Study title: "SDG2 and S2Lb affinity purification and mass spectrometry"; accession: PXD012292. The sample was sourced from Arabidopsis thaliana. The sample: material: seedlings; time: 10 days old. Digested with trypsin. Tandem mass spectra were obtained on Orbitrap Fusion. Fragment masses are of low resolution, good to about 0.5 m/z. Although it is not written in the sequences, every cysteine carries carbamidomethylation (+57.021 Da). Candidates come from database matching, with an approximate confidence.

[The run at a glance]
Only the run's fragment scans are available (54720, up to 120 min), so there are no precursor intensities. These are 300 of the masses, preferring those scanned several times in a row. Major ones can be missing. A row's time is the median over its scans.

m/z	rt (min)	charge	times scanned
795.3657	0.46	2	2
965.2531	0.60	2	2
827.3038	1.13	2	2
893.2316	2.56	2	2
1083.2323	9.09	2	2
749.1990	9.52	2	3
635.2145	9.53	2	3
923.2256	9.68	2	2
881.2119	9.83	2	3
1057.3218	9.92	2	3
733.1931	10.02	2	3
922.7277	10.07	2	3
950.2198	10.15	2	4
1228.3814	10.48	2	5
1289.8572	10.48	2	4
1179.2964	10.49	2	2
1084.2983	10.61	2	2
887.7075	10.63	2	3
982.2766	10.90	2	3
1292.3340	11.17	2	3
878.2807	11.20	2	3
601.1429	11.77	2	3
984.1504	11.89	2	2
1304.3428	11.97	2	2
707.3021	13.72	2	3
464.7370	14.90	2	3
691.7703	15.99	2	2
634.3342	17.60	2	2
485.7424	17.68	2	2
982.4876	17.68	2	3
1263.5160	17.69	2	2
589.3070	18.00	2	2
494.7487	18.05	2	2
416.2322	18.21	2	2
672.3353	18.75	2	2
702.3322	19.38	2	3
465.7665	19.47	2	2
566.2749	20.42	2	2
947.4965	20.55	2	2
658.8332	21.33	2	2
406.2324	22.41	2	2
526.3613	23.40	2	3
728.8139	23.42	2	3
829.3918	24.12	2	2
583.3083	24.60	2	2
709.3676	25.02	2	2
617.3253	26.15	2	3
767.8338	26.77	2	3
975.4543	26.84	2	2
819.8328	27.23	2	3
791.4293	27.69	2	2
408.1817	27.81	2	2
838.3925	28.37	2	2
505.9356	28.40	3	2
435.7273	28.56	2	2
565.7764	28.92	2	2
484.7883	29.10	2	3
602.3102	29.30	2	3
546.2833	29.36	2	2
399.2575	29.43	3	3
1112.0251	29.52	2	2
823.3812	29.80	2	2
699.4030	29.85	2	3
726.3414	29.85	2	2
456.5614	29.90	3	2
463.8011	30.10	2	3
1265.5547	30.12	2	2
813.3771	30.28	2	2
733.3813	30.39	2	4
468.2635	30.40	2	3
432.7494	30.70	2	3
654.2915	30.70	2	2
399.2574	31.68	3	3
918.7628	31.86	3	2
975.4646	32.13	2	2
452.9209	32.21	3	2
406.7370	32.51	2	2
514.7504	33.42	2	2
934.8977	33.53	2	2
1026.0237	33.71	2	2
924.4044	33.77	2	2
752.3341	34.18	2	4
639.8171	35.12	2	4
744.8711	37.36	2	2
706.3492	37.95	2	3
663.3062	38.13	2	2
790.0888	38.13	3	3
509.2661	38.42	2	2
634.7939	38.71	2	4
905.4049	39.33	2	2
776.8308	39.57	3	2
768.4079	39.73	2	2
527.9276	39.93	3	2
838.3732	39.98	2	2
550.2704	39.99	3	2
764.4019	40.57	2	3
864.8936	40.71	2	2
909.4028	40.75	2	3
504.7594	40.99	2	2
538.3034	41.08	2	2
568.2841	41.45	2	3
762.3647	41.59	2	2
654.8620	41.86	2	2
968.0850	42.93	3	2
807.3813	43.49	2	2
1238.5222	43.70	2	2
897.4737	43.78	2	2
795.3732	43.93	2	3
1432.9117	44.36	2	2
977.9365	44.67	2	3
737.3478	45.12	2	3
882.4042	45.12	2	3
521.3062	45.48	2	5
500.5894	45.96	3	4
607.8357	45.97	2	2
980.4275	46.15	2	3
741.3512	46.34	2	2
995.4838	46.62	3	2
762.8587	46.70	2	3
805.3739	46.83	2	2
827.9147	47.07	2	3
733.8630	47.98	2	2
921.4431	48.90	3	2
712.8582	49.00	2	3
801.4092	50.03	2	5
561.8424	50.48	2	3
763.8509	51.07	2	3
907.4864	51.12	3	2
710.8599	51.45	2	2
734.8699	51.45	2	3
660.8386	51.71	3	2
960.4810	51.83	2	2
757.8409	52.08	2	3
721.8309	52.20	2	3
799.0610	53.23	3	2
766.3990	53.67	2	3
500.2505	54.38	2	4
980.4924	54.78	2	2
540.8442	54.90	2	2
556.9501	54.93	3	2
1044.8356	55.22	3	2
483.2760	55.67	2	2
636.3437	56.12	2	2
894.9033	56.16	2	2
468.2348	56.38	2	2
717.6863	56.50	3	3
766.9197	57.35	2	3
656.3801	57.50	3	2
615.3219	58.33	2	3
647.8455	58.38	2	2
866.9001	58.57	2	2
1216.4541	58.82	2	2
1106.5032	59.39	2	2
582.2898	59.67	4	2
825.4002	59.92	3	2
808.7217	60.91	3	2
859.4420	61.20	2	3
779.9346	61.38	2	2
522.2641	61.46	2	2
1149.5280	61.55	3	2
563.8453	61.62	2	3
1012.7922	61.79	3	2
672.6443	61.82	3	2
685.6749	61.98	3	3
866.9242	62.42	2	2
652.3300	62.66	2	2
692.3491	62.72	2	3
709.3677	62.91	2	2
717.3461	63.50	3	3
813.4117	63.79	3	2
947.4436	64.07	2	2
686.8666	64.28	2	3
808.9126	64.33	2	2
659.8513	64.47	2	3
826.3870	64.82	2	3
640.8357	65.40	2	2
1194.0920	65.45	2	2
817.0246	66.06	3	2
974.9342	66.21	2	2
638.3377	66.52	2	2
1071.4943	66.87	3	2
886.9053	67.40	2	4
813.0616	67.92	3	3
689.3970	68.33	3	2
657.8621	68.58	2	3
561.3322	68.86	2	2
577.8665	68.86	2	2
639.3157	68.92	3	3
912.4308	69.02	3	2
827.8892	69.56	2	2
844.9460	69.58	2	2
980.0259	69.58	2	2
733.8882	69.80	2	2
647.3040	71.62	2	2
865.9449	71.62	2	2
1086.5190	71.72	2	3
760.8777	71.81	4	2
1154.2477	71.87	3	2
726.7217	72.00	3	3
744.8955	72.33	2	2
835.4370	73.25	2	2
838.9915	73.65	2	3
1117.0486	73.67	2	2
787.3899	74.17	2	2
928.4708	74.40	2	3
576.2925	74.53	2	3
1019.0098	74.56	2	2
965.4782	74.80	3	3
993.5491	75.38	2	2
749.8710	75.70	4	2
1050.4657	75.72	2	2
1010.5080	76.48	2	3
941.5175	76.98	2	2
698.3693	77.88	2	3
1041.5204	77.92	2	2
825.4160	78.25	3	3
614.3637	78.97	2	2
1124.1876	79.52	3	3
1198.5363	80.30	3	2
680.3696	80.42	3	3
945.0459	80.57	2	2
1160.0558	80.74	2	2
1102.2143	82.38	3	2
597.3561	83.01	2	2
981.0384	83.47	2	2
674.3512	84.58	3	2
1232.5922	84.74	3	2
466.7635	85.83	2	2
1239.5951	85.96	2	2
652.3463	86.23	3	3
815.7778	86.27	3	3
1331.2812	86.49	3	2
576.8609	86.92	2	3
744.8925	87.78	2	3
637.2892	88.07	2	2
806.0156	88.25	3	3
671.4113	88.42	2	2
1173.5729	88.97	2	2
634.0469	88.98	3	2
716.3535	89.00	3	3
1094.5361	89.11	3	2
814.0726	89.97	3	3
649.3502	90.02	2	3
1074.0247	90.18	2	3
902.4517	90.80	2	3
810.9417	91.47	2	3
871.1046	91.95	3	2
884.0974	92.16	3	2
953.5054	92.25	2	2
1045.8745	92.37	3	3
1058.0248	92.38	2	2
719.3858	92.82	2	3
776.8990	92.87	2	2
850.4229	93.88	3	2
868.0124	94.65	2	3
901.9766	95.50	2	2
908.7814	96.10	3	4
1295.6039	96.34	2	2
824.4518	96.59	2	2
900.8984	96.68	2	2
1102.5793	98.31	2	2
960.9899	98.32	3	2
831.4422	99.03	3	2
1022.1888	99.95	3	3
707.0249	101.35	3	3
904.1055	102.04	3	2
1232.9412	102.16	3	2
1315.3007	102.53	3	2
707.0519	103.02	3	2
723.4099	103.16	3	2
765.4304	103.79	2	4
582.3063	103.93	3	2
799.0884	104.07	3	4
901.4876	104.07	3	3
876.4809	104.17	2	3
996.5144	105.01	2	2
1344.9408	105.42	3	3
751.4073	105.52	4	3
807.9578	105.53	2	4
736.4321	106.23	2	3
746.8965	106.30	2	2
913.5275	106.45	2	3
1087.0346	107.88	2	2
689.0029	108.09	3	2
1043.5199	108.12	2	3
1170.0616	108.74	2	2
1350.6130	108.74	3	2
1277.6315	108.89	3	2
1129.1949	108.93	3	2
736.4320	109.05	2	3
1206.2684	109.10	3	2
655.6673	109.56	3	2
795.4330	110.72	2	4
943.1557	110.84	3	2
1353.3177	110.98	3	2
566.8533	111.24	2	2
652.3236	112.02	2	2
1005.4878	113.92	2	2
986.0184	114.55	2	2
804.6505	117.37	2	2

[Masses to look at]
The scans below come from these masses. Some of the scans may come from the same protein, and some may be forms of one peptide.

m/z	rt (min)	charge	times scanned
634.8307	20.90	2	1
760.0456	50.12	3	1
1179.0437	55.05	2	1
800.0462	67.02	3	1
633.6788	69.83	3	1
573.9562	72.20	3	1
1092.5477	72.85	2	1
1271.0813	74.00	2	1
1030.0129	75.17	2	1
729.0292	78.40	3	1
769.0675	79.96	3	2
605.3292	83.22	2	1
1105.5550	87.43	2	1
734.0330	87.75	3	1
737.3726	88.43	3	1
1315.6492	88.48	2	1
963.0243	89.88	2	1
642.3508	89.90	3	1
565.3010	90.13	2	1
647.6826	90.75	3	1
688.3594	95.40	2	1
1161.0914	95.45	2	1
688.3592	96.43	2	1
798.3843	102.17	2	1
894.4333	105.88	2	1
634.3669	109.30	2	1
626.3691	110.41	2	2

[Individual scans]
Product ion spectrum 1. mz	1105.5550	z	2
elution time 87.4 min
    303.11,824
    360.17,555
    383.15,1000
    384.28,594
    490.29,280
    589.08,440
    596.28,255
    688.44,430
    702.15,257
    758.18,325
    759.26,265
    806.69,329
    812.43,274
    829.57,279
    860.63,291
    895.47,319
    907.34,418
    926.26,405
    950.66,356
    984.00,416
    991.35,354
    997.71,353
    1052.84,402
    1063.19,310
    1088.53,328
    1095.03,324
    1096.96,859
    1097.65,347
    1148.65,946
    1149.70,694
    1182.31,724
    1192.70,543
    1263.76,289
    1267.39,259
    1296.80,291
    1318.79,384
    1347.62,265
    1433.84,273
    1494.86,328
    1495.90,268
Putative IDs:
  (+26)-YGLLCGSDGLPHLIVNGDQR (low, 40%)
Source protein: Photosystem I reaction center subunit III, chloroplastic (PSAF, Q9SHE8), if the peptide is right
Marked peaks:
    303.11,824 y2+
    360.17,555 b3+
    383.15,1000 ?
    384.28,594 ?
    490.29,280 ?
    589.08,440 y5+
    596.28,255 ?
    688.44,430 y6+
    702.15,257 ?
    758.18,325 ?
    759.26,265 ?
    806.69,329 ?
    812.43,274 ?
    829.57,279 ?
    860.63,291 y16-H2O++
    895.47,319 ?
    907.34,418 ?
    926.26,405 y17++
    950.66,356 ?
    984.00,416 ?
    991.35,354 ?
    997.71,353 ?
    1052.84,402 ?
    1063.19,310 ?
    1088.53,328 ?
    1095.03,324 ?
    1096.96,859 precursor-H2O++
    1097.65,347 ?
    1148.65,946 y10+
    1149.70,694 y10+ 13C
    1182.31,724 ?
    1192.70,543 ?
    1263.76,289 ?
    1267.39,259 ?
    1296.80,291 b12+
    1318.79,384 y12+
    1347.62,265 ?
    1433.84,273 y13+
    1494.86,328 ?
    1495.90,268 ?

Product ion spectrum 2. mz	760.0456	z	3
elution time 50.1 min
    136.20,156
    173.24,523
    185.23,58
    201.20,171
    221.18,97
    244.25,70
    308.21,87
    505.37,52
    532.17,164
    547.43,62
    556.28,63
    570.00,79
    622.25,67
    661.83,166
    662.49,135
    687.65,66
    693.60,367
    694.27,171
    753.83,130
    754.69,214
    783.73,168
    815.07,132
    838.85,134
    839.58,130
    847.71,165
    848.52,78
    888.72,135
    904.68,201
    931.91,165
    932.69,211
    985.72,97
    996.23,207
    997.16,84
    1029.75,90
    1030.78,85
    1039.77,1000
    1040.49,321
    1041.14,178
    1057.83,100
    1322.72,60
Putative IDs:
  YGSYLQN(deam)EPSPLHTTTIVEK (moderate, 80%)
  YGSYLQ(deam)NEPSPLHTTTIVEK (very low, 15%)
Positional isomers that this scan does not fully resolve.
Source protein: V-type proton ATPase subunit d1 (VHA-d1, Q9LJI5)
Marked peaks for the leading candidate:
    136.20,156 immonium Y
    173.24,523 ?
    185.23,58 ?
    201.20,171 ?
    221.18,97 b2+
    244.25,70 ?
    308.21,87 b3+
    505.37,52 ?
    532.17,164 ?
    547.43,62 ?
    556.28,63 a5+
    570.00,79 y10++
    622.25,67 ?
    661.83,166 y12++
    662.49,135 ?
    687.65,66 ?
    693.60,367 ?
    694.27,171 b6-H2O+
    753.83,130 ?
    754.69,214 ?
    783.73,168 y14++
    815.07,132 ?
    838.85,134 y15-H2O++
    839.58,130 ?
    847.71,165 y15++
    848.52,78 ?
    888.72,135 ?
    904.68,201 y16++
    931.91,165 ?
    932.69,211 ?
    985.72,97 ?
    996.23,207 ?
    997.16,84 ?
    1029.75,90 y18++
    1030.78,85 ?
    1039.77,1000 ?
    1040.49,321 ?
    1041.14,178 ?
    1057.83,100 ?
    1322.72,60 y12+

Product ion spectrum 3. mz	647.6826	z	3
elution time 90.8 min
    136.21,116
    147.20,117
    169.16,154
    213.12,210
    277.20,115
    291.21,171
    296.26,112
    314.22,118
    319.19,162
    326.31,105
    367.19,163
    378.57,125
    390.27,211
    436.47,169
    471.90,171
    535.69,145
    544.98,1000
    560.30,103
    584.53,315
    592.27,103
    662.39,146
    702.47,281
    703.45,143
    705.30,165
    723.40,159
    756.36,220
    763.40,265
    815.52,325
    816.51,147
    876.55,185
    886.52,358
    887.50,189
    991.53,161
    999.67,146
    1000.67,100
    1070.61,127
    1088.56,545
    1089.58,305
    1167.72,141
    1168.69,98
Putative IDs:
  (ac)-LYAPESAPALALNAQIEK (moderate, 75%)
Source protein: Photosystem I reaction center subunit III, chloroplastic (PSAF, Q9SHE8), if the peptide is right
Marked peaks:
    136.21,116 immonium Y
    147.20,117 y1+
    169.16,154 ?
    213.12,210 ?
    277.20,115 ?
    291.21,171 a2+
    296.26,112 ?
    314.22,118 ?
    319.19,162 b2+
    326.31,105 ?
    367.19,163 ?
    378.57,125 ?
    390.27,211 b3+
    436.47,169 b8++
    471.90,171 b9++
    535.69,145 ?
    544.98,1000 ?
    560.30,103 ?
    584.53,315 y11++
    592.27,103 ?
    662.39,146 ?
    702.47,281 y6+
    703.45,143 ?
    705.30,165 ?
    723.40,159 ?
    756.36,220 b7-H2O+
    763.40,265 ?
    815.52,325 y7+
    816.51,147 y7+ 13C
    876.55,185 ?
    886.52,358 y8+
    887.50,189 y8+ 13C
    991.53,161 ?
    999.67,146 y9+
    1000.67,100 y9+ 13C
    1070.61,127 y10+
    1088.56,545 ?
    1089.58,305 ?
    1167.72,141 y11+
    1168.69,98 y11+ 13C

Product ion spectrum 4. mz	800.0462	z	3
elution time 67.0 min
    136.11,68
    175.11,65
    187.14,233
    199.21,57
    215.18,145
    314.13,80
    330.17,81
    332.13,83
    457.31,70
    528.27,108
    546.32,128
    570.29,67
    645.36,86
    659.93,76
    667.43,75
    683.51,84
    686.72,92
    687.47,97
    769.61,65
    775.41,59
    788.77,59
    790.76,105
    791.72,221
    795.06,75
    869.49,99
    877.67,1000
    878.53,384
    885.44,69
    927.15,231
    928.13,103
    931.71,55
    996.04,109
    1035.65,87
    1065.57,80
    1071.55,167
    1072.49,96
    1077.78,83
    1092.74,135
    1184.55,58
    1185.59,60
Putative IDs:
  DVDSEVPSSANLIWSDGTHNVR (high, 90%)
Source protein: Subtilisin-like protease SBT4.12 (SBT4.12, Q8L7D2)
Marked peaks:
    136.11,68 ?
    175.11,65 y1+
    187.14,233 a2+
    199.21,57 ?
    215.18,145 b2+
    314.13,80 ?
    330.17,81 b3+
    332.13,83 ?
    457.31,70 ?
    528.27,108 b5-H2O+
    546.32,128 b5+
    570.29,67 ?
    645.36,86 b6+
    659.93,76 ?
    667.43,75 ?
    683.51,84 y6+
    686.72,92 ?
    687.47,97 ?
    769.61,65 ?
    775.41,59 ?
    788.77,59 ?
    790.76,105 ?
    791.72,221 ?
    795.06,75 ?
    869.49,99 ?
    877.67,1000 y16++
    878.53,384 ?
    885.44,69 y8+
    927.15,231 y17++
    928.13,103 ?
    931.71,55 ?
    996.04,109 ?
    1035.65,87 ?
    1065.57,80 ?
    1071.55,167 y9+
    1072.49,96 y9+ 13C
    1077.78,83 ?
    1092.74,135 y20++
    1184.55,58 y10+
    1185.59,60 ?

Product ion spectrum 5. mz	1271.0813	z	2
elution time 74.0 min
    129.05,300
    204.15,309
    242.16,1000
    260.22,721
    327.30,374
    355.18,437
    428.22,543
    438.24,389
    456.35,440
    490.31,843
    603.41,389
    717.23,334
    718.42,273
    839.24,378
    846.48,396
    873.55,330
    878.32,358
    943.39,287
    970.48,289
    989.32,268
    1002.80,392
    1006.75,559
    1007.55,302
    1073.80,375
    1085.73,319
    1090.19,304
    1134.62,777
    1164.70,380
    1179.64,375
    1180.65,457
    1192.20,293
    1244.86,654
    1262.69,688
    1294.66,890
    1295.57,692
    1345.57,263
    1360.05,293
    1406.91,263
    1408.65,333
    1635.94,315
Putative IDs:
  AGLLTTADYNNLCQCENLDDIK (very high, 99%)
Source protein: V-type proton ATPase subunit d1 (VHA-d1, Q9LJI5) (or a close relative)
Marked peaks:
    129.05,300 b2+
    204.15,309 ?
    242.16,1000 b3+
    260.22,721 y2+
    327.30,374 a4+
    355.18,437 b4+
    428.22,543 ?
    438.24,389 b5-H2O+
    456.35,440 b5+
    490.31,843 y4+
    603.41,389 y5+
    717.23,334 ?
    718.42,273 ?
    839.24,378 ?
    846.48,396 y7+
    873.55,330 ?
    878.32,358 ?
    943.39,287 ?
    970.48,289 ?
    989.32,268 ?
    1002.80,392 ?
    1006.75,559 ?
    1007.55,302 ?
    1073.80,375 ?
    1085.73,319 ?
    1090.19,304 ?
    1134.62,777 b11+ or y9+
    1164.70,380 ?
    1179.64,375 ?
    1180.65,457 ?
    1192.20,293 ?
    1244.86,654 ?
    1262.69,688 ?
    1294.66,890 y10+
    1295.57,692 y10+ 13C
    1345.57,263 ?
    1360.05,293 ?
    1406.91,263 ?
    1408.65,333 ?
    1635.94,315 y13+

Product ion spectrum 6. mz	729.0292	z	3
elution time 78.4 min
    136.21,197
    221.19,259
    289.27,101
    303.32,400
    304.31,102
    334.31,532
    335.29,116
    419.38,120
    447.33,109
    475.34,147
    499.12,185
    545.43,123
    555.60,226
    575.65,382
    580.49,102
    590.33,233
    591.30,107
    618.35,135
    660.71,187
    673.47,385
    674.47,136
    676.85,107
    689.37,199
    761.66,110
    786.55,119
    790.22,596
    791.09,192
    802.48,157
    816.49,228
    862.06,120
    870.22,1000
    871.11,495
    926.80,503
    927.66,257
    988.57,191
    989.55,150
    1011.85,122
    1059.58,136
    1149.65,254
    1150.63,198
Putative IDs:
  YGLLCGSDGLPHLIVN(deam)GDQR (very high, 99%)
Source protein: Photosystem I reaction center subunit III, chloroplastic (PSAF, Q9SHE8)
Marked peaks:
    136.21,197 immonium Y
    221.19,259 b2+
    289.27,101 ?
    303.32,400 y2+
    304.31,102 ?
    334.31,532 b3+
    335.29,116 ?
    419.38,120 a4+
    447.33,109 b4+
    475.34,147 y4+
    499.12,185 ?
    545.43,123 ?
    555.60,226 ?
    575.65,382 y10++
    580.49,102 y16+++
    590.33,233 y5+
    591.30,107 y5+ 13C
    618.35,135 y17+++
    660.71,187 y12++
    673.47,385 ?
    674.47,136 ?
    676.85,107 ?
    689.37,199 y6+
    761.66,110 y14++
    786.55,119 ?
    790.22,596 y15++
    791.09,192 ?
    802.48,157 y7+
    816.49,228 ?
    862.06,120 ?
    870.22,1000 y16++
    871.11,495 ?
    926.80,503 y17++
    927.66,257 ?
    988.57,191 ?
    989.55,150 ?
    1011.85,122 y19++
    1059.58,136 ?
    1149.65,254 y10+
    1150.63,198 y10+ 13C

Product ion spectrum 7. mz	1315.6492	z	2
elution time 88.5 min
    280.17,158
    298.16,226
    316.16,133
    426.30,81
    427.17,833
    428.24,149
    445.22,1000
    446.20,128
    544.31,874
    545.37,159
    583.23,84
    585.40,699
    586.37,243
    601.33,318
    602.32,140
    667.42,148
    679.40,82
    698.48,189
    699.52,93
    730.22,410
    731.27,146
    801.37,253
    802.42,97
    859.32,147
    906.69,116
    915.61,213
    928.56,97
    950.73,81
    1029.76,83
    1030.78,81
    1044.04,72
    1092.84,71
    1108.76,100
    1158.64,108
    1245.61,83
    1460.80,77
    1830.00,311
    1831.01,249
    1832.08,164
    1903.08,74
Putative IDs:
  (ac)-ATTEVGEAPATTTEAETTELPEIVK (high, 90%)
Source protein: Protein CURVATURE THYLAKOID 1B, chloroplastic (CURT1B, Q8LCA1)
Marked peaks:
    280.17,158 ?
    298.16,226 b3-H2O+
    316.16,133 b3+
    426.30,81 ?
    427.17,833 b4-H2O+
    428.24,149 b4-H2O+ 13C
    445.22,1000 b4+
    446.20,128 b4+ 13C
    544.31,874 b5+
    545.37,159 b5+ 13C
    583.23,84 b6-H2O+
    585.40,699 y5+
    586.37,243 y5+ 13C
    601.33,318 b6+
    602.32,140 b6+ 13C
    667.42,148 ?
    679.40,82 ?
    698.48,189 y6+
    699.52,93 y6+ 13C
    730.22,410 b7+ or y13++
    731.27,146 ?
    801.37,253 b8+
    802.42,97 b8+ 13C
    859.32,147 ?
    906.69,116 y17-H2O++
    915.61,213 y17++
    928.56,97 y8+
    950.73,81 ?
    1029.76,83 y9+
    1030.78,81 ?
    1044.04,72 y20++
    1092.84,71 ?
    1108.76,100 ?
    1158.64,108 y10+
    1245.61,83 ?
    1460.80,77 ?
    1830.00,311 y17+
    1831.01,249 y17+ 13C
    1832.08,164 ?
    1903.08,74 ?

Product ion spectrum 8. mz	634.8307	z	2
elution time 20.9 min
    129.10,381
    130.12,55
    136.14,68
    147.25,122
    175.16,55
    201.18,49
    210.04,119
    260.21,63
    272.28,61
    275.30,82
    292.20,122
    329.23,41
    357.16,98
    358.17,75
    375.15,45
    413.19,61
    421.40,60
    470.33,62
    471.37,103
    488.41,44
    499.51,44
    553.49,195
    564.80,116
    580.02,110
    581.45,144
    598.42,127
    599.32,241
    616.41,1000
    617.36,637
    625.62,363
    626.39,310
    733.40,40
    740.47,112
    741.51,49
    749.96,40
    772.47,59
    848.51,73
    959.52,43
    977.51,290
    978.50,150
Putative IDs:
  YKEDVDLMKK (very high, 99%)
Source protein: Beta-glucosidase 44 (BGLU44, Q9LV33)
Marked peaks:
    129.10,381 y1-H2O+
    130.12,55 ?
    136.14,68 ?
    147.25,122 y1+
    175.16,55 ?
    201.18,49 ?
    210.04,119 ?
    260.21,63 ?
    272.28,61 ?
    275.30,82 y2+
    292.20,122 b2+
    329.23,41 ?
    357.16,98 ?
    358.17,75 ?
    375.15,45 ?
    413.19,61 ?
    421.40,60 b3+
    470.33,62 ?
    471.37,103 ?
    488.41,44 ?
    499.51,44 ?
    553.49,195 y9++
    564.80,116 ?
    580.02,110 ?
    581.45,144 ?
    598.42,127 ?
    599.32,241 ?
    616.41,1000 y5-H2O+
    617.36,637 ?
    625.62,363 precursor-H2O++
    626.39,310 ?
    733.40,40 ?
    740.47,112 ?
    741.51,49 ?
    749.96,40 ?
    772.47,59 ?
    848.51,73 y7+
    959.52,43 y8-H2O+
    977.51,290 y8+
    978.50,150 y8+ 13C

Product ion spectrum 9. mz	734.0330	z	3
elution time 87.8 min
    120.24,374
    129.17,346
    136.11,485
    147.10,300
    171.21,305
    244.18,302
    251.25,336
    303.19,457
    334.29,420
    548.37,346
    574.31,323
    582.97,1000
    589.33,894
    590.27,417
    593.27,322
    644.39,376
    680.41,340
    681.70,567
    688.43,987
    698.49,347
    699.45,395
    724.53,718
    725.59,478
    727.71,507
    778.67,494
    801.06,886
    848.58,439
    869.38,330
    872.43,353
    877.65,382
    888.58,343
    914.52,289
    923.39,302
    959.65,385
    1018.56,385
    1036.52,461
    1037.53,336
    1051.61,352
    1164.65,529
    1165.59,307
Relative to scan 6, the neutral mass is about 15.01 Da heavier. Recurring here: scan 6's b3+ and y2+. Shifted by that mass, divided by the ion's charge: scan 6's y10+ to 1164.65, y10++ to 582.97, y16++ to 877.65.
Putative IDs:
  YGLLCGSDGLP(ox)HLIVNGDQR (moderate, 65%)
  YGLLCGSDGLPH(ox)LIVNGDQR (very low, 20%)
Positional isomers that this scan does not fully resolve.
Source protein: Photosystem I reaction center subunit III, chloroplastic (PSAF, Q9SHE8)
Marked peaks for the leading candidate:
    120.24,374 ?
    129.17,346 ?
    136.11,485 immonium Y
    147.10,300 ?
    171.21,305 ?
    244.18,302 ?
    251.25,336 ?
    303.19,457 y2+
    334.29,420 b3+
    548.37,346 ?
    574.31,323 ?
    582.97,1000 y10++
    589.33,894 y5+
    590.27,417 y5+ 13C
    593.27,322 ?
    644.39,376 ?
    680.41,340 ?
    681.70,567 ?
    688.43,987 y6+
    698.49,347 ?
    699.45,395 ?
    724.53,718 ?
    725.59,478 ?
    727.71,507 ?
    778.67,494 ?
    801.06,886 ?
    848.58,439 ?
    869.38,330 ?
    872.43,353 ?
    877.65,382 y16++
    888.58,343 ?
    914.52,289 y8+
    923.39,302 b9+
    959.65,385 ?
    1018.56,385 ?
    1036.52,461 b10+
    1037.53,336 b10+ 13C
    1051.61,352 y9+
    1164.65,529 y10+
    1165.59,307 y10+ 13C

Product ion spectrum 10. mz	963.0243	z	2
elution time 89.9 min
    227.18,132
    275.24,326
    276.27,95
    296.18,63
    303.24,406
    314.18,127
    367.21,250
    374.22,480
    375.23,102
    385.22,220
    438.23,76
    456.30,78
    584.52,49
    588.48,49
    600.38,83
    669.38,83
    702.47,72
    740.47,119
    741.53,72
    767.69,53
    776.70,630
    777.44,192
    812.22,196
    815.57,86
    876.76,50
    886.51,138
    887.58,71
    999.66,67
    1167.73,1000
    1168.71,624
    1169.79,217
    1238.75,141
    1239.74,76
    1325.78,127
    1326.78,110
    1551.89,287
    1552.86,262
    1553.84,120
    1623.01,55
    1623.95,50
Putative IDs:
  (+26)-LYAPESAPALALNAQIEK (high, 85%)
Source protein: Photosystem I reaction center subunit III, chloroplastic (PSAF, Q9SHE8)
Marked peaks:
    227.18,132 ?
    275.24,326 a2+
    276.27,95 ?
    296.18,63 ?
    303.24,406 b2+
    314.18,127 ?
    367.21,250 ?
    374.22,480 b3+
    375.23,102 b3+ 13C
    385.22,220 ?
    438.23,76 ?
    456.30,78 ?
    584.52,49 y11++
    588.48,49 y5+
    600.38,83 b5+
    669.38,83 b6-H2O+
    702.47,72 y6+
    740.47,119 b7-H2O+
    741.53,72 b7-H2O+ 13C
    767.69,53 y15-H2O++
    776.70,630 y15++
    777.44,192 ?
    812.22,196 y16++
    815.57,86 y7+
    876.76,50 ?
    886.51,138 y8+
    887.58,71 y8+ 13C
    999.66,67 y9+
    1167.73,1000 y11+
    1168.71,624 y11+ 13C
    1169.79,217 ?
    1238.75,141 y12+
    1239.74,76 y12+ 13C
    1325.78,127 y13+
    1326.78,110 y13+ 13C
    1551.89,287 y15+
    1552.86,262 y15+ 13C
    1553.84,120 ?
    1623.01,55 y16+
    1623.95,50 y16+ 13C

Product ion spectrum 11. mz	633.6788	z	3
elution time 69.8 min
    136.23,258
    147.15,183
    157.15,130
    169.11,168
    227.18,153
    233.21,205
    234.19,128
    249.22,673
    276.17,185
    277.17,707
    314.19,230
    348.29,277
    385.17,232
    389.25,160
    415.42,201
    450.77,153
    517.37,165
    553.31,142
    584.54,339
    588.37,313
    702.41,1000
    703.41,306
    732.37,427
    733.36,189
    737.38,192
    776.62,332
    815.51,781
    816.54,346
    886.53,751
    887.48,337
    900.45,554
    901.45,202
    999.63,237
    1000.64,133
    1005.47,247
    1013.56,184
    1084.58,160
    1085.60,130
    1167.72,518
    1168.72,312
Against scan 10, the neutral mass is about 26.02 Da lighter. The peaks in common include that scan's y5+, y6+, y7+, y8+, y9+, y11+, y11++ and y15++. Moved by the same mass: scan 10's b2+ to 277.17, b3+ to 348.29.
Putative IDs:
  LYAPESAPALALNAQIEK (very high, 99%)
Source protein: Photosystem I reaction center subunit III, chloroplastic (PSAF, Q9SHE8)
Marked peaks:
    136.23,258 immonium Y
    147.15,183 y1+
    157.15,130 ?
    169.11,168 ?
    227.18,153 ?
    233.21,205 ?
    234.19,128 ?
    249.22,673 a2+
    276.17,185 y2+
    277.17,707 b2+
    314.19,230 ?
    348.29,277 b3+
    385.17,232 ?
    389.25,160 y3+
    415.42,201 b8++
    450.77,153 b9++
    517.37,165 y4+
    553.31,142 ?
    584.54,339 y11++
    588.37,313 y5+
    702.41,1000 y6+
    703.41,306 y6+ 13C
    732.37,427 b7+
    733.36,189 b7+ 13C
    737.38,192 ?
    776.62,332 y15++
    815.51,781 y7+
    816.54,346 y7+ 13C
    886.53,751 y8+
    887.48,337 y8+ 13C
    900.45,554 b9+
    901.45,202 b9+ 13C
    999.63,237 y9+
    1000.64,133 y9+ 13C
    1005.47,247 ?
    1013.56,184 b10+
    1084.58,160 b11+
    1085.60,130 b11+ 13C
    1167.72,518 y11+
    1168.72,312 y11+ 13C

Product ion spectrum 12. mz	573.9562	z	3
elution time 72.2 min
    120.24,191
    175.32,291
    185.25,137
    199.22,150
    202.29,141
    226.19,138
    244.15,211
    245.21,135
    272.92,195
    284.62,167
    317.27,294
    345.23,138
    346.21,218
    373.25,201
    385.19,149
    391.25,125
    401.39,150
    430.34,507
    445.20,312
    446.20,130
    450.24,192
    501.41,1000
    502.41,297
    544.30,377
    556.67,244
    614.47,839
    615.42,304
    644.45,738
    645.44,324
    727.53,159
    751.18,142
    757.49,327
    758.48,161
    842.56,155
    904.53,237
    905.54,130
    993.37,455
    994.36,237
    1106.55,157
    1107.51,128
Putative IDs:
  CGQVVSCSDILALAAR (very high, 99%)
Source protein: Peroxidase 12 (PER12, Q96520)
Marked peaks:
    120.24,191 ?
    175.32,291 y1+
    185.25,137 ?
    199.22,150 ?
    202.29,141 ?
    226.19,138 ?
    244.15,211 ?
    245.21,135 ?
    272.92,195 b5++
    284.62,167 ?
    317.27,294 y3+
    345.23,138 ?
    346.21,218 b3+
    373.25,201 ?
    385.19,149 ?
    391.25,125 ?
    401.39,150 ?
    430.34,507 y4+
    445.20,312 b4+
    446.20,130 b4+ 13C
    450.24,192 ?
    501.41,1000 y5+
    502.41,297 y5+ 13C
    544.30,377 b5+
    556.67,244 ?
    614.47,839 y6+
    615.42,304 y6+ 13C
    644.45,738 ?
    645.44,324 ?
    727.53,159 y7+
    751.18,142 ?
    757.49,327 ?
    758.48,161 ?
    842.56,155 y8+
    904.53,237 ?
    905.54,130 ?
    993.37,455 b9+
    994.36,237 b9+ 13C
    1106.55,157 b10+
    1107.51,128 b10+ 13C

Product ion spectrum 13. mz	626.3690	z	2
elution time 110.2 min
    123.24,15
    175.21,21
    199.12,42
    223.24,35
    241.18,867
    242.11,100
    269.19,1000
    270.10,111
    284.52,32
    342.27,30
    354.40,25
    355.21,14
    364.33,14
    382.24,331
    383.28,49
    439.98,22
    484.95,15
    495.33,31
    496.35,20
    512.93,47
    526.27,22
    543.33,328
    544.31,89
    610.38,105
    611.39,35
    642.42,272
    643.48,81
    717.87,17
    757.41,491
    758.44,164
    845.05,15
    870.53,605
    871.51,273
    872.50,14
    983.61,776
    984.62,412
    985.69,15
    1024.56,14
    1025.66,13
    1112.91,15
Putative IDs:
  (+26)-EIIIDVPLASR (high, 85%)
Source protein: Photosystem I reaction center subunit III, chloroplastic (PSAF, Q9SHE8)
Marked peaks:
    123.24,15 ?
    175.21,21 y1+
    199.12,42 ?
    223.24,35 ?
    241.18,867 a2+
    242.11,100 ?
    269.19,1000 b2+
    270.10,111 ?
    284.52,32 ?
    342.27,30 ?
    354.40,25 a3+
    355.21,14 ?
    364.33,14 ?
    382.24,331 b3+
    383.28,49 b3+ 13C
    439.98,22 ?
    484.95,15 ?
    495.33,31 b4+
    496.35,20 ?
    512.93,47 ?
    526.27,22 y5-NH3+
    543.33,328 y5+
    544.31,89 y5+ 13C
    610.38,105 b5+
    611.39,35 b5+ 13C
    642.42,272 y6+
    643.48,81 y6+ 13C
    717.87,17 ?
    757.41,491 y7+
    758.44,164 y7+ 13C
    845.05,15 ?
    870.53,605 y8+
    871.51,273 y8+ 13C
    872.50,14 ?
    983.61,776 y9+
    984.62,412 y9+ 13C
    985.69,15 ?
    1024.56,14 ?
    1025.66,13 ?
    1112.91,15 ?

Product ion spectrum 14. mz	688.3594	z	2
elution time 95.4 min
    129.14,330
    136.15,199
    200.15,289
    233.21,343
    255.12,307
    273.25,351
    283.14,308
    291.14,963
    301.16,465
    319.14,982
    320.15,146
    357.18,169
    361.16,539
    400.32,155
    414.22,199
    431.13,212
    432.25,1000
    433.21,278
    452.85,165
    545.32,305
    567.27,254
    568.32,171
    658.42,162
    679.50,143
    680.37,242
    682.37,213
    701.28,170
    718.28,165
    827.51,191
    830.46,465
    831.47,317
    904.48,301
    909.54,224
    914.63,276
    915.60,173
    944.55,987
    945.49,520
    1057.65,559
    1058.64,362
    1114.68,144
Putative IDs:
  (ac)-EFLNGDLIAKDV (low, 60%)
Source protein: Photosystem I reaction center subunit III, chloroplastic (PSAF, Q9SHE8), if the peptide is right
Marked peaks:
    129.14,330 ?
    136.15,199 ?
    200.15,289 ?
    233.21,343 y2+
    255.12,307 ?
    273.25,351 ?
    283.14,308 ?
    291.14,963 a2+
    301.16,465 b2-H2O+
    319.14,982 b2+
    320.15,146 ?
    357.18,169 ?
    361.16,539 y3+
    400.32,155 ?
    414.22,199 b3-H2O+ or y4-H2O+
    431.13,212 ?
    432.25,1000 y4+ or b3+
    433.21,278 ?
    452.85,165 ?
    545.32,305 y5+
    567.27,254 ?
    568.32,171 ?
    658.42,162 y6+
    679.50,143 precursor-H2O++
    680.37,242 ?
    682.37,213 ?
    701.28,170 b6-NH3+
    718.28,165 b6+
    827.51,191 ?
    830.46,465 y8+
    831.47,317 ?
    904.48,301 ?
    909.54,224 ?
    914.63,276 ?
    915.60,173 ?
    944.55,987 y9+
    945.49,520 y9+ 13C
    1057.65,559 y10+
    1058.64,362 y10+ 13C
    1114.68,144 ?

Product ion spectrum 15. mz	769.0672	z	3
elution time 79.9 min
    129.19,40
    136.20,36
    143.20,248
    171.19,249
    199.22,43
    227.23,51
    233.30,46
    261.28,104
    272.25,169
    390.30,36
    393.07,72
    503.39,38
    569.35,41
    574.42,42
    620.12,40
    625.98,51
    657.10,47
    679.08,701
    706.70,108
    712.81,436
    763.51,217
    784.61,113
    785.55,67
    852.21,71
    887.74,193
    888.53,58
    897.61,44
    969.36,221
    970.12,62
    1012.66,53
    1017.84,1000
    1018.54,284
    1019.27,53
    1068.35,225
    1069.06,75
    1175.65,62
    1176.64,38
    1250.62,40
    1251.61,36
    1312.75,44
Putative IDs:
  GITPYANLYHYDLPLALENK (very high, 99%)
Source protein: Beta-glucosidase 44 (BGLU44, Q9LV33)
Marked peaks:
    129.19,40 y1-H2O+
    136.20,36 immonium Y
    143.20,248 a2+
    171.19,249 b2+
    199.22,43 ?
    227.23,51 ?
    233.30,46 ?
    261.28,104 y2+
    272.25,169 b3+
    390.30,36 y3+
    393.07,72 ?
    503.39,38 y4+
    569.35,41 ?
    574.42,42 y5+
    620.12,40 ?
    625.98,51 ?
    657.10,47 y11++
    679.08,701 y17+++
    706.70,108 y18-H2O+++
    712.81,436 y18+++
    763.51,217 precursor-H2O+++
    784.61,113 y7+
    785.55,67 y7+ 13C
    852.21,71 y14++
    887.74,193 y15++
    888.53,58 ?
    897.61,44 y8+
    969.36,221 y16++
    970.12,62 ?
    1012.66,53 y9+
    1017.84,1000 y17++
    1018.54,284 ?
    1019.27,53 ?
    1068.35,225 y18++
    1069.06,75 ?
    1175.65,62 y10+
    1176.64,38 y10+ 13C
    1250.62,40 ?
    1251.61,36 ?
    1312.75,44 y11+

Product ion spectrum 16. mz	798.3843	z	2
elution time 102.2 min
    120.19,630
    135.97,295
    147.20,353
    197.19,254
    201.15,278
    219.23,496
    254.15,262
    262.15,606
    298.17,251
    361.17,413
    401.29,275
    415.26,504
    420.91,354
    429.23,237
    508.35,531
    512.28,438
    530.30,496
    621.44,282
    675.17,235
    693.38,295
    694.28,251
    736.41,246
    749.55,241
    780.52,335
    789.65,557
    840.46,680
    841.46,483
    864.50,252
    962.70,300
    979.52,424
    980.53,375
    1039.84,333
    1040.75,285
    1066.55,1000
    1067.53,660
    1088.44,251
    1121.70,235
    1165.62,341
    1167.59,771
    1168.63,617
Putative IDs:
  (pyro)-QGLFTSDQDLFVDK (very high, 99%)
Source protein: Peroxidase 12 (PER12, Q96520)
Marked peaks:
    120.19,630 immonium F
    135.97,295 ?
    147.20,353 y1+
    197.19,254 ?
    201.15,278 ?
    219.23,496 ?
    254.15,262 a3+
    262.15,606 y2+
    298.17,251 ?
    361.17,413 y3+
    401.29,275 a4+
    415.26,504 ?
    420.91,354 ?
    429.23,237 b4+
    508.35,531 y4+
    512.28,438 b5-H2O+
    530.30,496 b5+
    621.44,282 y5+
    675.17,235 ?
    693.38,295 ?
    694.28,251 ?
    736.41,246 y6+
    749.55,241 ?
    780.52,335 ?
    789.65,557 precursor-H2O++
    840.46,680 ?
    841.46,483 ?
    864.50,252 y7+
    962.70,300 ?
    979.52,424 y8+
    980.53,375 ?
    1039.84,333 ?
    1040.75,285 ?
    1066.55,1000 y9+
    1067.53,660 y9+ 13C
    1088.44,251 b10+
    1121.70,235 ?
    1165.62,341 ?
    1167.59,771 y10+
    1168.63,617 y10+ 13C

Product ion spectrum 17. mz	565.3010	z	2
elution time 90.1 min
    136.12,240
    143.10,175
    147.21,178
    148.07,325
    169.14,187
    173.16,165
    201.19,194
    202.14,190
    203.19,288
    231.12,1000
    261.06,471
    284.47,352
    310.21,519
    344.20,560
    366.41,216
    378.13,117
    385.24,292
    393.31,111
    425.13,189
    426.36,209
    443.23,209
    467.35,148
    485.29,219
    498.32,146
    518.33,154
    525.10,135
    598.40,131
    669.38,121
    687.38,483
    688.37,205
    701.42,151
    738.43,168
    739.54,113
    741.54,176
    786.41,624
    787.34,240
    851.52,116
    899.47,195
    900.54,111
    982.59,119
Putative IDs:
  (+26)-FGIVYVDYK (high, 90%)
Source protein: Beta-glucosidase 44 (BGLU44, Q9LV33) (or a close relative)
Marked peaks:
    136.12,240 immonium Y
    143.10,175 ?
    147.21,178 y1+
    148.07,325 ?
    169.14,187 ?
    173.16,165 ?
    201.19,194 ?
    202.14,190 ?
    203.19,288 a2+
    231.12,1000 b2+
    261.06,471 ?
    284.47,352 ?
    310.21,519 y2+
    344.20,560 b3+
    366.41,216 ?
    378.13,117 ?
    385.24,292 ?
    393.31,111 ?
    425.13,189 y3+
    426.36,209 ?
    443.23,209 b4+
    467.35,148 ?
    485.29,219 ?
    498.32,146 ?
    518.33,154 ?
    525.10,135 ?
    598.40,131 ?
    669.38,121 ?
    687.38,483 y5+
    688.37,205 y5+ 13C
    701.42,151 ?
    738.43,168 ?
    739.54,113 ?
    741.54,176 ?
    786.41,624 y6+
    787.34,240 y6+ 13C
    851.52,116 ?
    899.47,195 y7+
    900.54,111 y7+ 13C
    982.59,119 ?

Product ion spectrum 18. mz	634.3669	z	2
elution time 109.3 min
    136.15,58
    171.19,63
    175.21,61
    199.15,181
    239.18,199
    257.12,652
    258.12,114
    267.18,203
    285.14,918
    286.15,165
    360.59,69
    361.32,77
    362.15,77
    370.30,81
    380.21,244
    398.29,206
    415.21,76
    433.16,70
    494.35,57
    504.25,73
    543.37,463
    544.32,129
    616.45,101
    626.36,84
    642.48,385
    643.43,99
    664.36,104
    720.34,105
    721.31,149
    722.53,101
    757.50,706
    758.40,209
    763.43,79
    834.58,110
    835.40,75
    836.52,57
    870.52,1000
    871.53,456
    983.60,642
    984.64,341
Putative IDs:
  (ac)-EIIIDVPLASR (very low, 35%)
Source protein: Photosystem I reaction center subunit III, chloroplastic (PSAF, Q9SHE8), if the peptide is right
Marked peaks:
    136.15,58 ?
    171.19,63 ?
    175.21,61 y1+
    199.15,181 ?
    239.18,199 ?
    257.12,652 a2+
    258.12,114 ?
    267.18,203 b2-H2O+
    285.14,918 b2+
    286.15,165 ?
    360.59,69 ?
    361.32,77 ?
    362.15,77 ?
    370.30,81 a3+
    380.21,244 b3-H2O+
    398.29,206 b3+
    415.21,76 ?
    433.16,70 ?
    494.35,57 b4-NH3+
    504.25,73 ?
    543.37,463 y5+
    544.32,129 y5+ 13C
    616.45,101 ?
    626.36,84 b5+
    642.48,385 y6+
    643.43,99 y6+ 13C
    664.36,104 ?
    720.34,105 ?
    721.31,149 ?
    722.53,101 ?
    757.50,706 y7+
    758.40,209 y7+ 13C
    763.43,79 ?
    834.58,110 ?
    835.40,75 ?
    836.52,57 ?
    870.52,1000 y8+
    871.53,456 y8+ 13C
    983.60,642 y9+
    984.64,341 y9+ 13C

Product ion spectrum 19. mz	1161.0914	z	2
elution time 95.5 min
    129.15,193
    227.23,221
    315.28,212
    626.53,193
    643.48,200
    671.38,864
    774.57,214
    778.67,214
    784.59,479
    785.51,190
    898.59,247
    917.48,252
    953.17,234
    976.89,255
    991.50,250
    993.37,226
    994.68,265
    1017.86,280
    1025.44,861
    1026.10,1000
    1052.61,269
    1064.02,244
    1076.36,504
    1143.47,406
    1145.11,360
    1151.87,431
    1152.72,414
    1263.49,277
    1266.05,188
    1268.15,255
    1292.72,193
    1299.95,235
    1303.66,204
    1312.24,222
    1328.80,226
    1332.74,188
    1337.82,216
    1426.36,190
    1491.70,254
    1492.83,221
Putative IDs:
  GITPYANLYH(ox)YDLPLALENK (very low, 25%)
Source protein: Beta-glucosidase 44 (BGLU44, Q9LV33), if the peptide is right
Marked peaks:
    129.15,193 y1-H2O+
    227.23,221 ?
    315.28,212 ?
    626.53,193 ?
    643.48,200 ?
    671.38,864 ?
    774.57,214 ?
    778.67,214 ?
    784.59,479 y7+
    785.51,190 y7+ 13C
    898.59,247 ?
    917.48,252 ?
    953.17,234 ?
    976.89,255 ?
    991.50,250 ?
    993.37,226 b9+
    994.68,265 y9-H2O+
    1017.86,280 ?
    1025.44,861 y17++
    1026.10,1000 ?
    1052.61,269 ?
    1064.02,244 ?
    1076.36,504 y18++
    1143.47,406 ?
    1145.11,360 ?
    1151.87,431 precursor-H2O++
    1152.72,414 ?
    1263.49,277 ?
    1266.05,188 ?
    1268.15,255 ?
    1292.72,193 b11-NH3+
    1299.95,235 ?
    1303.66,204 ?
    1312.24,222 ?
    1328.80,226 y11+
    1332.74,188 ?
    1337.82,216 ?
    1426.36,190 ?
    1491.70,254 y12+
    1492.83,221 y12+ 13C

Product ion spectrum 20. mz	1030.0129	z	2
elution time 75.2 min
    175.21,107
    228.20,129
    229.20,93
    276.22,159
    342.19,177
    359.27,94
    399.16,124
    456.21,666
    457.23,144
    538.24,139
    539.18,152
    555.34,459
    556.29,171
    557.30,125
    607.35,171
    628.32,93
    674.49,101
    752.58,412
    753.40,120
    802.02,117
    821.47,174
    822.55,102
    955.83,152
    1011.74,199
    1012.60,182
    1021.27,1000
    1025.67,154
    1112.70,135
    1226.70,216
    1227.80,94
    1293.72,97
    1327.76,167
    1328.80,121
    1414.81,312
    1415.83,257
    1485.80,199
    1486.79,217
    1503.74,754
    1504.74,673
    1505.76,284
Putative IDs:
  QEGTSAASTNSGFFTTLIAR (very high, 99%)
Source protein: Probable inactive purple acid phosphatase 29 (PAP29, Q9FMK9)
Marked peaks:
    175.21,107 y1+
    228.20,129 y2-H2O+
    229.20,93 ?
    276.22,159 ?
    342.19,177 y3-NH3+
    359.27,94 y3+
    399.16,124 b4-NH3+
    456.21,666 ?
    457.23,144 ?
    538.24,139 ?
    539.18,152 ?
    555.34,459 y5-H2O+
    556.29,171 ?
    557.30,125 ?
    607.35,171 ?
    628.32,93 b7-NH3+
    674.49,101 y6+
    752.58,412 ?
    753.40,120 ?
    802.02,117 ?
    821.47,174 y7+
    822.55,102 y7+ 13C
    955.83,152 ?
    1011.74,199 ?
    1012.60,182 ?
    1021.27,1000 precursor-H2O++
    1025.67,154 y9+
    1112.70,135 y10+
    1226.70,216 y11+
    1227.80,94 y11+ 13C
    1293.72,97 ?
    1327.76,167 y12+
    1328.80,121 y12+ 13C
    1414.81,312 y13+
    1415.83,257 y13+ 13C
    1485.80,199 y14+
    1486.79,217 b15+
    1503.74,754 ?
    1504.74,673 ?
    1505.76,284 ?

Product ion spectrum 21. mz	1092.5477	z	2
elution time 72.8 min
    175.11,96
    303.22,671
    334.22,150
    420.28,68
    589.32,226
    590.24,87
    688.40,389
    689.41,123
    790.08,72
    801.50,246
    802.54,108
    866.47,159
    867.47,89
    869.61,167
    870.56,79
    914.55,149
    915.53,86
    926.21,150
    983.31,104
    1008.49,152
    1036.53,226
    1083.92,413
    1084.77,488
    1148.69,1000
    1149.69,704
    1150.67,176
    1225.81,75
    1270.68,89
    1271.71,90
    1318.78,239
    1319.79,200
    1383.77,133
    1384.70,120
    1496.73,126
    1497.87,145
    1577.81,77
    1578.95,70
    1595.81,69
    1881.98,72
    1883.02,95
Putative IDs:
  YGLLCGSDGLPHLIVNGDQR (very high, 99%)
Source protein: Photosystem I reaction center subunit III, chloroplastic (PSAF, Q9SHE8)
Marked peaks:
    175.11,96 y1+
    303.22,671 y2+
    334.22,150 b3+
    420.28,68 ?
    589.32,226 y5+ or b5-H2O+
    590.24,87 ?
    688.40,389 y6+
    689.41,123 y6+ 13C
    790.08,72 ?
    801.50,246 y7+
    802.54,108 y7+ 13C
    866.47,159 b8+
    867.47,89 b8+ 13C
    869.61,167 y16++
    870.56,79 ?
    914.55,149 y8+
    915.53,86 y8+ 13C
    926.21,150 y17++
    983.31,104 ?
    1008.49,152 a10+
    1036.53,226 b10+
    1083.92,413 precursor-H2O++
    1084.77,488 ?
    1148.69,1000 y10+
    1149.69,704 y10+ 13C
    1150.67,176 ?
    1225.81,75 ?
    1270.68,89 b12+
    1271.71,90 ?
    1318.78,239 y12+
    1319.79,200 y12+ 13C
    1383.77,133 b13+
    1384.70,120 b13+ 13C
    1496.73,126 b14+
    1497.87,145 b14+ 13C
    1577.81,77 ?
    1578.95,70 ?
    1595.81,69 b15+
    1881.98,72 b18+
    1883.02,95 b18+ 13C

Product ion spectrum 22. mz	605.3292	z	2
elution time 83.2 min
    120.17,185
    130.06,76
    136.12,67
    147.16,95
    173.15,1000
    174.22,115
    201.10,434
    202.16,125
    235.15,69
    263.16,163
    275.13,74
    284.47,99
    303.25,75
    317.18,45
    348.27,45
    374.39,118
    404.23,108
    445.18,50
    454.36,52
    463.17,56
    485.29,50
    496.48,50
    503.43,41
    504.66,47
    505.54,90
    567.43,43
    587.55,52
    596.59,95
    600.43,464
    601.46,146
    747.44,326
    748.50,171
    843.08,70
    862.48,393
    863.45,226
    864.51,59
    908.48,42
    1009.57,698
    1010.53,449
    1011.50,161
Putative IDs:
  SLFDFPVSGIK (very high, 99%)
Source protein: At2g16630 (FOCL1, Q8RWG5)
Marked peaks:
    120.17,185 immonium F
    130.06,76 y1-NH3+
    136.12,67 ?
    147.16,95 y1+
    173.15,1000 a2+
    174.22,115 ?
    201.10,434 b2+
    202.16,125 ?
    235.15,69 ?
    263.16,163 ?
    275.13,74 ?
    284.47,99 ?
    303.25,75 ?
    317.18,45 y3+
    348.27,45 b3+
    374.39,118 y7++
    404.23,108 y4+
    445.18,50 b4-H2O+
    454.36,52 ?
    463.17,56 b4+
    485.29,50 y5-H2O+
    496.48,50 y9-H2O++
    503.43,41 y5+
    504.66,47 ?
    505.54,90 y9++
    567.43,43 ?
    587.55,52 ?
    596.59,95 precursor-H2O++
    600.43,464 y6+
    601.46,146 y6+ 13C
    747.44,326 y7+
    748.50,171 y7+ 13C
    843.08,70 ?
    862.48,393 y8+
    863.45,226 y8+ 13C
    864.51,59 ?
    908.48,42 ?
    1009.57,698 y9+
    1010.53,449 y9+ 13C
    1011.50,161 ?

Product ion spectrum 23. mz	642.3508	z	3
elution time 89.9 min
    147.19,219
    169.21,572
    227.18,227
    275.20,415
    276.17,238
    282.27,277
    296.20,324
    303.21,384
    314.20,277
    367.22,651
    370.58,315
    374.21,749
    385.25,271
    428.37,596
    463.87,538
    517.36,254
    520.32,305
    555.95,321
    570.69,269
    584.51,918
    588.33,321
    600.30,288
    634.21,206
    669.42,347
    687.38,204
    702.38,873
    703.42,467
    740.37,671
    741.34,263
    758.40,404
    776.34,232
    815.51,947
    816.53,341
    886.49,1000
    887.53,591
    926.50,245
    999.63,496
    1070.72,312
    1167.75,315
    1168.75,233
The same neutral mass as scan 10, in a different charge state and at about the same time. Shared peaks include that scan's y5+, y6+, y7+, y8+, y9+, y11+, y11++ and y15++.
Putative IDs:
  (+26)-LYAPESAPALALNAQIEK (low, 60%)
Source protein: Photosystem I reaction center subunit III, chloroplastic (PSAF, Q9SHE8), if the peptide is right
Marked peaks:
    147.19,219 y1+
    169.21,572 ?
    227.18,227 ?
    275.20,415 a2+
    276.17,238 y2+
    282.27,277 ?
    296.20,324 ?
    303.21,384 b2+
    314.20,277 ?
    367.22,651 ?
    370.58,315 ?
    374.21,749 b3+
    385.25,271 ?
    428.37,596 ?
    463.87,538 b9++
    517.36,254 y4+
    520.32,305 b10++
    555.95,321 b11++
    570.69,269 ?
    584.51,918 y11++
    588.33,321 y5+
    600.30,288 b5+
    634.21,206 ?
    669.42,347 b13++
    687.38,204 b6+
    702.38,873 y6+
    703.42,467 y6+ 13C
    740.37,671 b7-H2O+
    741.34,263 b7-H2O+ 13C
    758.40,404 b7+
    776.34,232 y15++
    815.51,947 y7+
    816.53,341 y7+ 13C
    886.49,1000 y8+
    887.53,591 y8+ 13C
    926.50,245 b9+
    999.63,496 y9+
    1070.72,312 y10+
    1167.75,315 y11+
    1168.75,233 y11+ 13C

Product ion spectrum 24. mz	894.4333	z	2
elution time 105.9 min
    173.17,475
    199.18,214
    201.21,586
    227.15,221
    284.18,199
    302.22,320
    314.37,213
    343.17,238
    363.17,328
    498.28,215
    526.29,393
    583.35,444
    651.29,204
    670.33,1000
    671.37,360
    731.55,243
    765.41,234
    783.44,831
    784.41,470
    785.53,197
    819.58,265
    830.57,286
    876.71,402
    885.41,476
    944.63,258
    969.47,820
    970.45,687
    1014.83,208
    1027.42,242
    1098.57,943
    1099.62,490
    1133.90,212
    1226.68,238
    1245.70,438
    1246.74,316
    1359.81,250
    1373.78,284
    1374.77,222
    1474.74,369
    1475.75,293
Putative IDs:
  SLLDNFEWLSGYTSR (very high, 99%)
Source protein: Beta-glucosidase 44 (BGLU44, Q9LV33) (or a close relative)
Marked peaks:
    173.17,475 a2+
    199.18,214 ?
    201.21,586 b2+
    227.15,221 ?
    284.18,199 ?
    302.22,320 ?
    314.37,213 b3+
    343.17,238 ?
    363.17,328 y3+
    498.28,215 ?
    526.29,393 y4+
    583.35,444 y5+
    651.29,204 ?
    670.33,1000 y6+
    671.37,360 y6+ 13C
    731.55,243 ?
    765.41,234 y7-H2O+
    783.44,831 y7+
    784.41,470 y7+ 13C
    785.53,197 ?
    819.58,265 b7+
    830.57,286 ?
    876.71,402 ?
    885.41,476 precursor-H2O++
    944.63,258 ?
    969.47,820 y8+
    970.45,687 ?
    1014.83,208 ?
    1027.42,242 ?
    1098.57,943 y9+
    1099.62,490 y9+ 13C
    1133.90,212 ?
    1226.68,238 ?
    1245.70,438 y10+
    1246.74,316 y10+ 13C
    1359.81,250 y11+
    1373.78,284 ?
    1374.77,222 ?
    1474.74,369 y12+
    1475.75,293 y12+ 13C

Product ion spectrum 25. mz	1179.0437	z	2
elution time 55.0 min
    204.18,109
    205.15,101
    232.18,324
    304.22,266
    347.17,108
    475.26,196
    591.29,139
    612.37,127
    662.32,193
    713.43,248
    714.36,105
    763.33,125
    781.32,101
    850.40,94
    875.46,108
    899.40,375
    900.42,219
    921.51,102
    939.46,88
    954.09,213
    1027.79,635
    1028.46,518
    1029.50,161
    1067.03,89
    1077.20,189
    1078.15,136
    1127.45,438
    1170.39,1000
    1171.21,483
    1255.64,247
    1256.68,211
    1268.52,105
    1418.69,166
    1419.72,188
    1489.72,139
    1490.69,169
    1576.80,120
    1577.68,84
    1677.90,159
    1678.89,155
Putative IDs:
  GFVFGTATSAYQVEGETHQDGR (very high, 99%)
Source protein: Beta-glucosidase 44 (BGLU44, Q9LV33)
Marked peaks:
    204.18,109 ?
    205.15,101 b2+
    232.18,324 y2+
    304.22,266 b3+
    347.17,108 y3+
    475.26,196 y4+
    591.29,139 b6-H2O+
    612.37,127 y5+
    662.32,193 b7-H2O+
    713.43,248 y6+
    714.36,105 y6+ 13C
    763.33,125 b8-H2O+
    781.32,101 b8+
    850.40,94 b9-H2O+
    875.46,108 ?
    899.40,375 y8+
    900.42,219 y8+ 13C
    921.51,102 b10-H2O+
    939.46,88 b10+
    954.09,213 y18++
    1027.79,635 y19++
    1028.46,518 y9+
    1029.50,161 y9+ 13C
    1067.03,89 ?
    1077.20,189 y20++
    1078.15,136 ?
    1127.45,438 y10+
    1170.39,1000 precursor-H2O++
    1171.21,483 ?
    1255.64,247 y11+
    1256.68,211 y11+ 13C
    1268.52,105 ?
    1418.69,166 y12+
    1419.72,188 ?
    1489.72,139 y13+
    1490.69,169 ?
    1576.80,120 y14+
    1577.68,84 y14+ 13C
    1677.90,159 y15+
    1678.89,155 y15+ 13C

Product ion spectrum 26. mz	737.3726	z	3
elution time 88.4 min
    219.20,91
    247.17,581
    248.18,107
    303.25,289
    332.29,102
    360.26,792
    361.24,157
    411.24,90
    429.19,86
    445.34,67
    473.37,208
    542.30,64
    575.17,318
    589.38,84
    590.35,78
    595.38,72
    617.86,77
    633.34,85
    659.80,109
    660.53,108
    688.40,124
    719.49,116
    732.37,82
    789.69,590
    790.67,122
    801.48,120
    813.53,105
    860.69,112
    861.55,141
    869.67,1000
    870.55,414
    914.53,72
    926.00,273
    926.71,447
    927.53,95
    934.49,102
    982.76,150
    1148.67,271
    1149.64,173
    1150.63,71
Relative to scan 21, the neutral mass is about 26.02 Da heavier. Shared peaks include that scan's y2+, y6+, y7+, y8+, y10+, y16++ and y17++. Moved by the same mass: scan 21's b3+ to 360.26.
Putative IDs:
  (+26)-YGLLCGSDGLPHLIVNGDQR (high, 90%)
Source protein: Photosystem I reaction center subunit III, chloroplastic (PSAF, Q9SHE8)
Marked peaks:
    219.20,91 a2+
    247.17,581 b2+
    248.18,107 ?
    303.25,289 y2+
    332.29,102 a3+
    360.26,792 b3+
    361.24,157 b3+ 13C
    411.24,90 ?
    429.19,86 ?
    445.34,67 a4+
    473.37,208 b4+
    542.30,64 ?
    575.17,318 y10++
    589.38,84 y5+
    590.35,78 ?
    595.38,72 ?
    617.86,77 y17+++
    633.34,85 b5+
    659.80,109 y12++
    660.53,108 ?
    688.40,124 y6+
    719.49,116 ?
    732.37,82 ?
    789.69,590 y15++
    790.67,122 ?
    801.48,120 y7+
    813.53,105 ?
    860.69,112 ?
    861.55,141 ?
    869.67,1000 y16++
    870.55,414 ?
    914.53,72 y8+
    926.00,273 y17++
    926.71,447 ?
    927.53,95 ?
    934.49,102 ?
    982.76,150 y18++
    1148.67,271 y10+
    1149.64,173 y10+ 13C
    1150.63,71 ?

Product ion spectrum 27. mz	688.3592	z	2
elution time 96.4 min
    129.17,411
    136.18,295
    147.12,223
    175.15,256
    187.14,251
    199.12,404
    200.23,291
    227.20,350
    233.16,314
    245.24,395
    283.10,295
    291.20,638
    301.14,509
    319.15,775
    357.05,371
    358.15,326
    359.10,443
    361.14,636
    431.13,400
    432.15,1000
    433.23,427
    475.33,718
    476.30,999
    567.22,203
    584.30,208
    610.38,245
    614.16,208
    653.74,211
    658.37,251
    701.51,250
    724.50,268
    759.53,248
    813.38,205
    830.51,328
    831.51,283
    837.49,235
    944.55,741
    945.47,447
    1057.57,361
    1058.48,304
Putative IDs:
  (ac)-EFLNGDLIAKDV (low, 60%)
Source protein: Photosystem I reaction center subunit III, chloroplastic (PSAF, Q9SHE8), if the peptide is right
Marked peaks:
    129.17,411 ?
    136.18,295 ?
    147.12,223 ?
    175.15,256 ?
    187.14,251 ?
    199.12,404 ?
    200.23,291 ?
    227.20,350 ?
    233.16,314 y2+
    245.24,395 ?
    283.10,295 ?
    291.20,638 a2+
    301.14,509 b2-H2O+
    319.15,775 b2+
    357.05,371 ?
    358.15,326 ?
    359.10,443 ?
    361.14,636 y3+
    431.13,400 ?
    432.15,1000 b3+ or y4+
    433.23,427 ?
    475.33,718 ?
    476.30,999 ?
    567.22,203 ?
    584.30,208 ?
    610.38,245 ?
    614.16,208 ?
    653.74,211 ?
    658.37,251 y6+
    701.51,250 ?
    724.50,268 ?
    759.53,248 ?
    813.38,205 b7-H2O+
    830.51,328 y8+
    831.51,283 ?
    837.49,235 ?
    944.55,741 y9+
    945.47,447 y9+ 13C
    1057.57,361 y10+
    1058.48,304 y10+ 13C

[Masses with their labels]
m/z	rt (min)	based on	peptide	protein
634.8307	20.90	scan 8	YKEDVDLMKK	BGLU44
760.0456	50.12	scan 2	YGSYLQN(deam)EPSPLHTTTIVEK (site uncertain)	VHA-d1
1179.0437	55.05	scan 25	GFVFGTATSAYQVEGETHQDGR	BGLU44
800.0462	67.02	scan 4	DVDSEVPSSANLIWSDGTHNVR	SBT4.12
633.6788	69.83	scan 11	LYAPESAPALALNAQIEK	PSAF
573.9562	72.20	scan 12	CGQVVSCSDILALAAR	PER12
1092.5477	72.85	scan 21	YGLLCGSDGLPHLIVNGDQR	PSAF
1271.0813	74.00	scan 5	AGLLTTADYNNLCQCENLDDIK	VHA-d1 (or a close relative)
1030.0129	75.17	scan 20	QEGTSAASTNSGFFTTLIAR	PAP29
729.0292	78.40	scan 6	YGLLCGSDGLPHLIVN(deam)GDQR	PSAF
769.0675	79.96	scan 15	GITPYANLYHYDLPLALENK	BGLU44
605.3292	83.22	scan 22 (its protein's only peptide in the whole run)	SLFDFPVSGIK	FOCL1 (rests on one peptide)
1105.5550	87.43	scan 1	(+26)-YGLLCGSDGLPHLIVNGDQR (only a guess)	PSAF, if the peptide is right
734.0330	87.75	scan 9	YGLLCGSDGLP(ox)HLIVNGDQR (site uncertain)	PSAF
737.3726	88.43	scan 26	(+26)-YGLLCGSDGLPHLIVNGDQR	PSAF
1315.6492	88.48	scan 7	(ac)-ATTEVGEAPATTTEAETTELPEIVK	CURT1B
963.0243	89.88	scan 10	(+26)-LYAPESAPALALNAQIEK	PSAF
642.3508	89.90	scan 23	(+26)-LYAPESAPALALNAQIEK (uncertain)	PSAF, if the peptide is right
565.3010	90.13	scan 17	(+26)-FGIVYVDYK	BGLU44 (or a close relative)
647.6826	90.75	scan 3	(ac)-LYAPESAPALALNAQIEK (uncertain)	PSAF, if the peptide is right
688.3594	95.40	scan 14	(ac)-EFLNGDLIAKDV (uncertain)	PSAF, if the peptide is right
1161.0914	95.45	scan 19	GITPYANLYH(ox)YDLPLALENK (only a guess)	BGLU44, if the peptide is right
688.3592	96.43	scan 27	(ac)-EFLNGDLIAKDV (uncertain)	PSAF, if the peptide is right
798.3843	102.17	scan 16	(pyro)-QGLFTSDQDLFVDK	PER12
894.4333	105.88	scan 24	SLLDNFEWLSGYTSR	BGLU44 (or a close relative)
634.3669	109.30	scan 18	(ac)-EIIIDVPLASR (only a guess)	PSAF, if the peptide is right
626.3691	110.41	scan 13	(+26)-EIIIDVPLASR	PSAF

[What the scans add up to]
- Scans 2 and 5: 2 peptides of V-type proton ATPase subunit d1 (VHA-d1, Q9LJI5). These scans cover residues 25-46 and 54-73 of its 351 residues. 1 of the peptides could also come from a close relative.
- Scans 6, 9, 10, 11, 13, 21 and 26: 3 peptides of Photosystem I reaction center subunit III, chloroplastic (PSAF, Q9SHE8). These scans cover residues 98-115, 126-145 and 185-195 of its 221 residues. Scans 1, 3, 14, 18, 23 and 27 may belong here too.
- Scans 8, 15, 17, 24 and 25: 5 peptides of Beta-glucosidase 44 (BGLU44, Q9LV33). These scans cover residues 47-68, 99-108, 150-169 and 467-490 of its 512 residues. 2 of the peptides could also come from a close relative. Scan 19 may belong here too.
- Scans 12 and 16: 2 peptides of Peroxidase 12 (PER12, Q96520). These scans cover residues 134-149 and 278-291 of its 358 residues.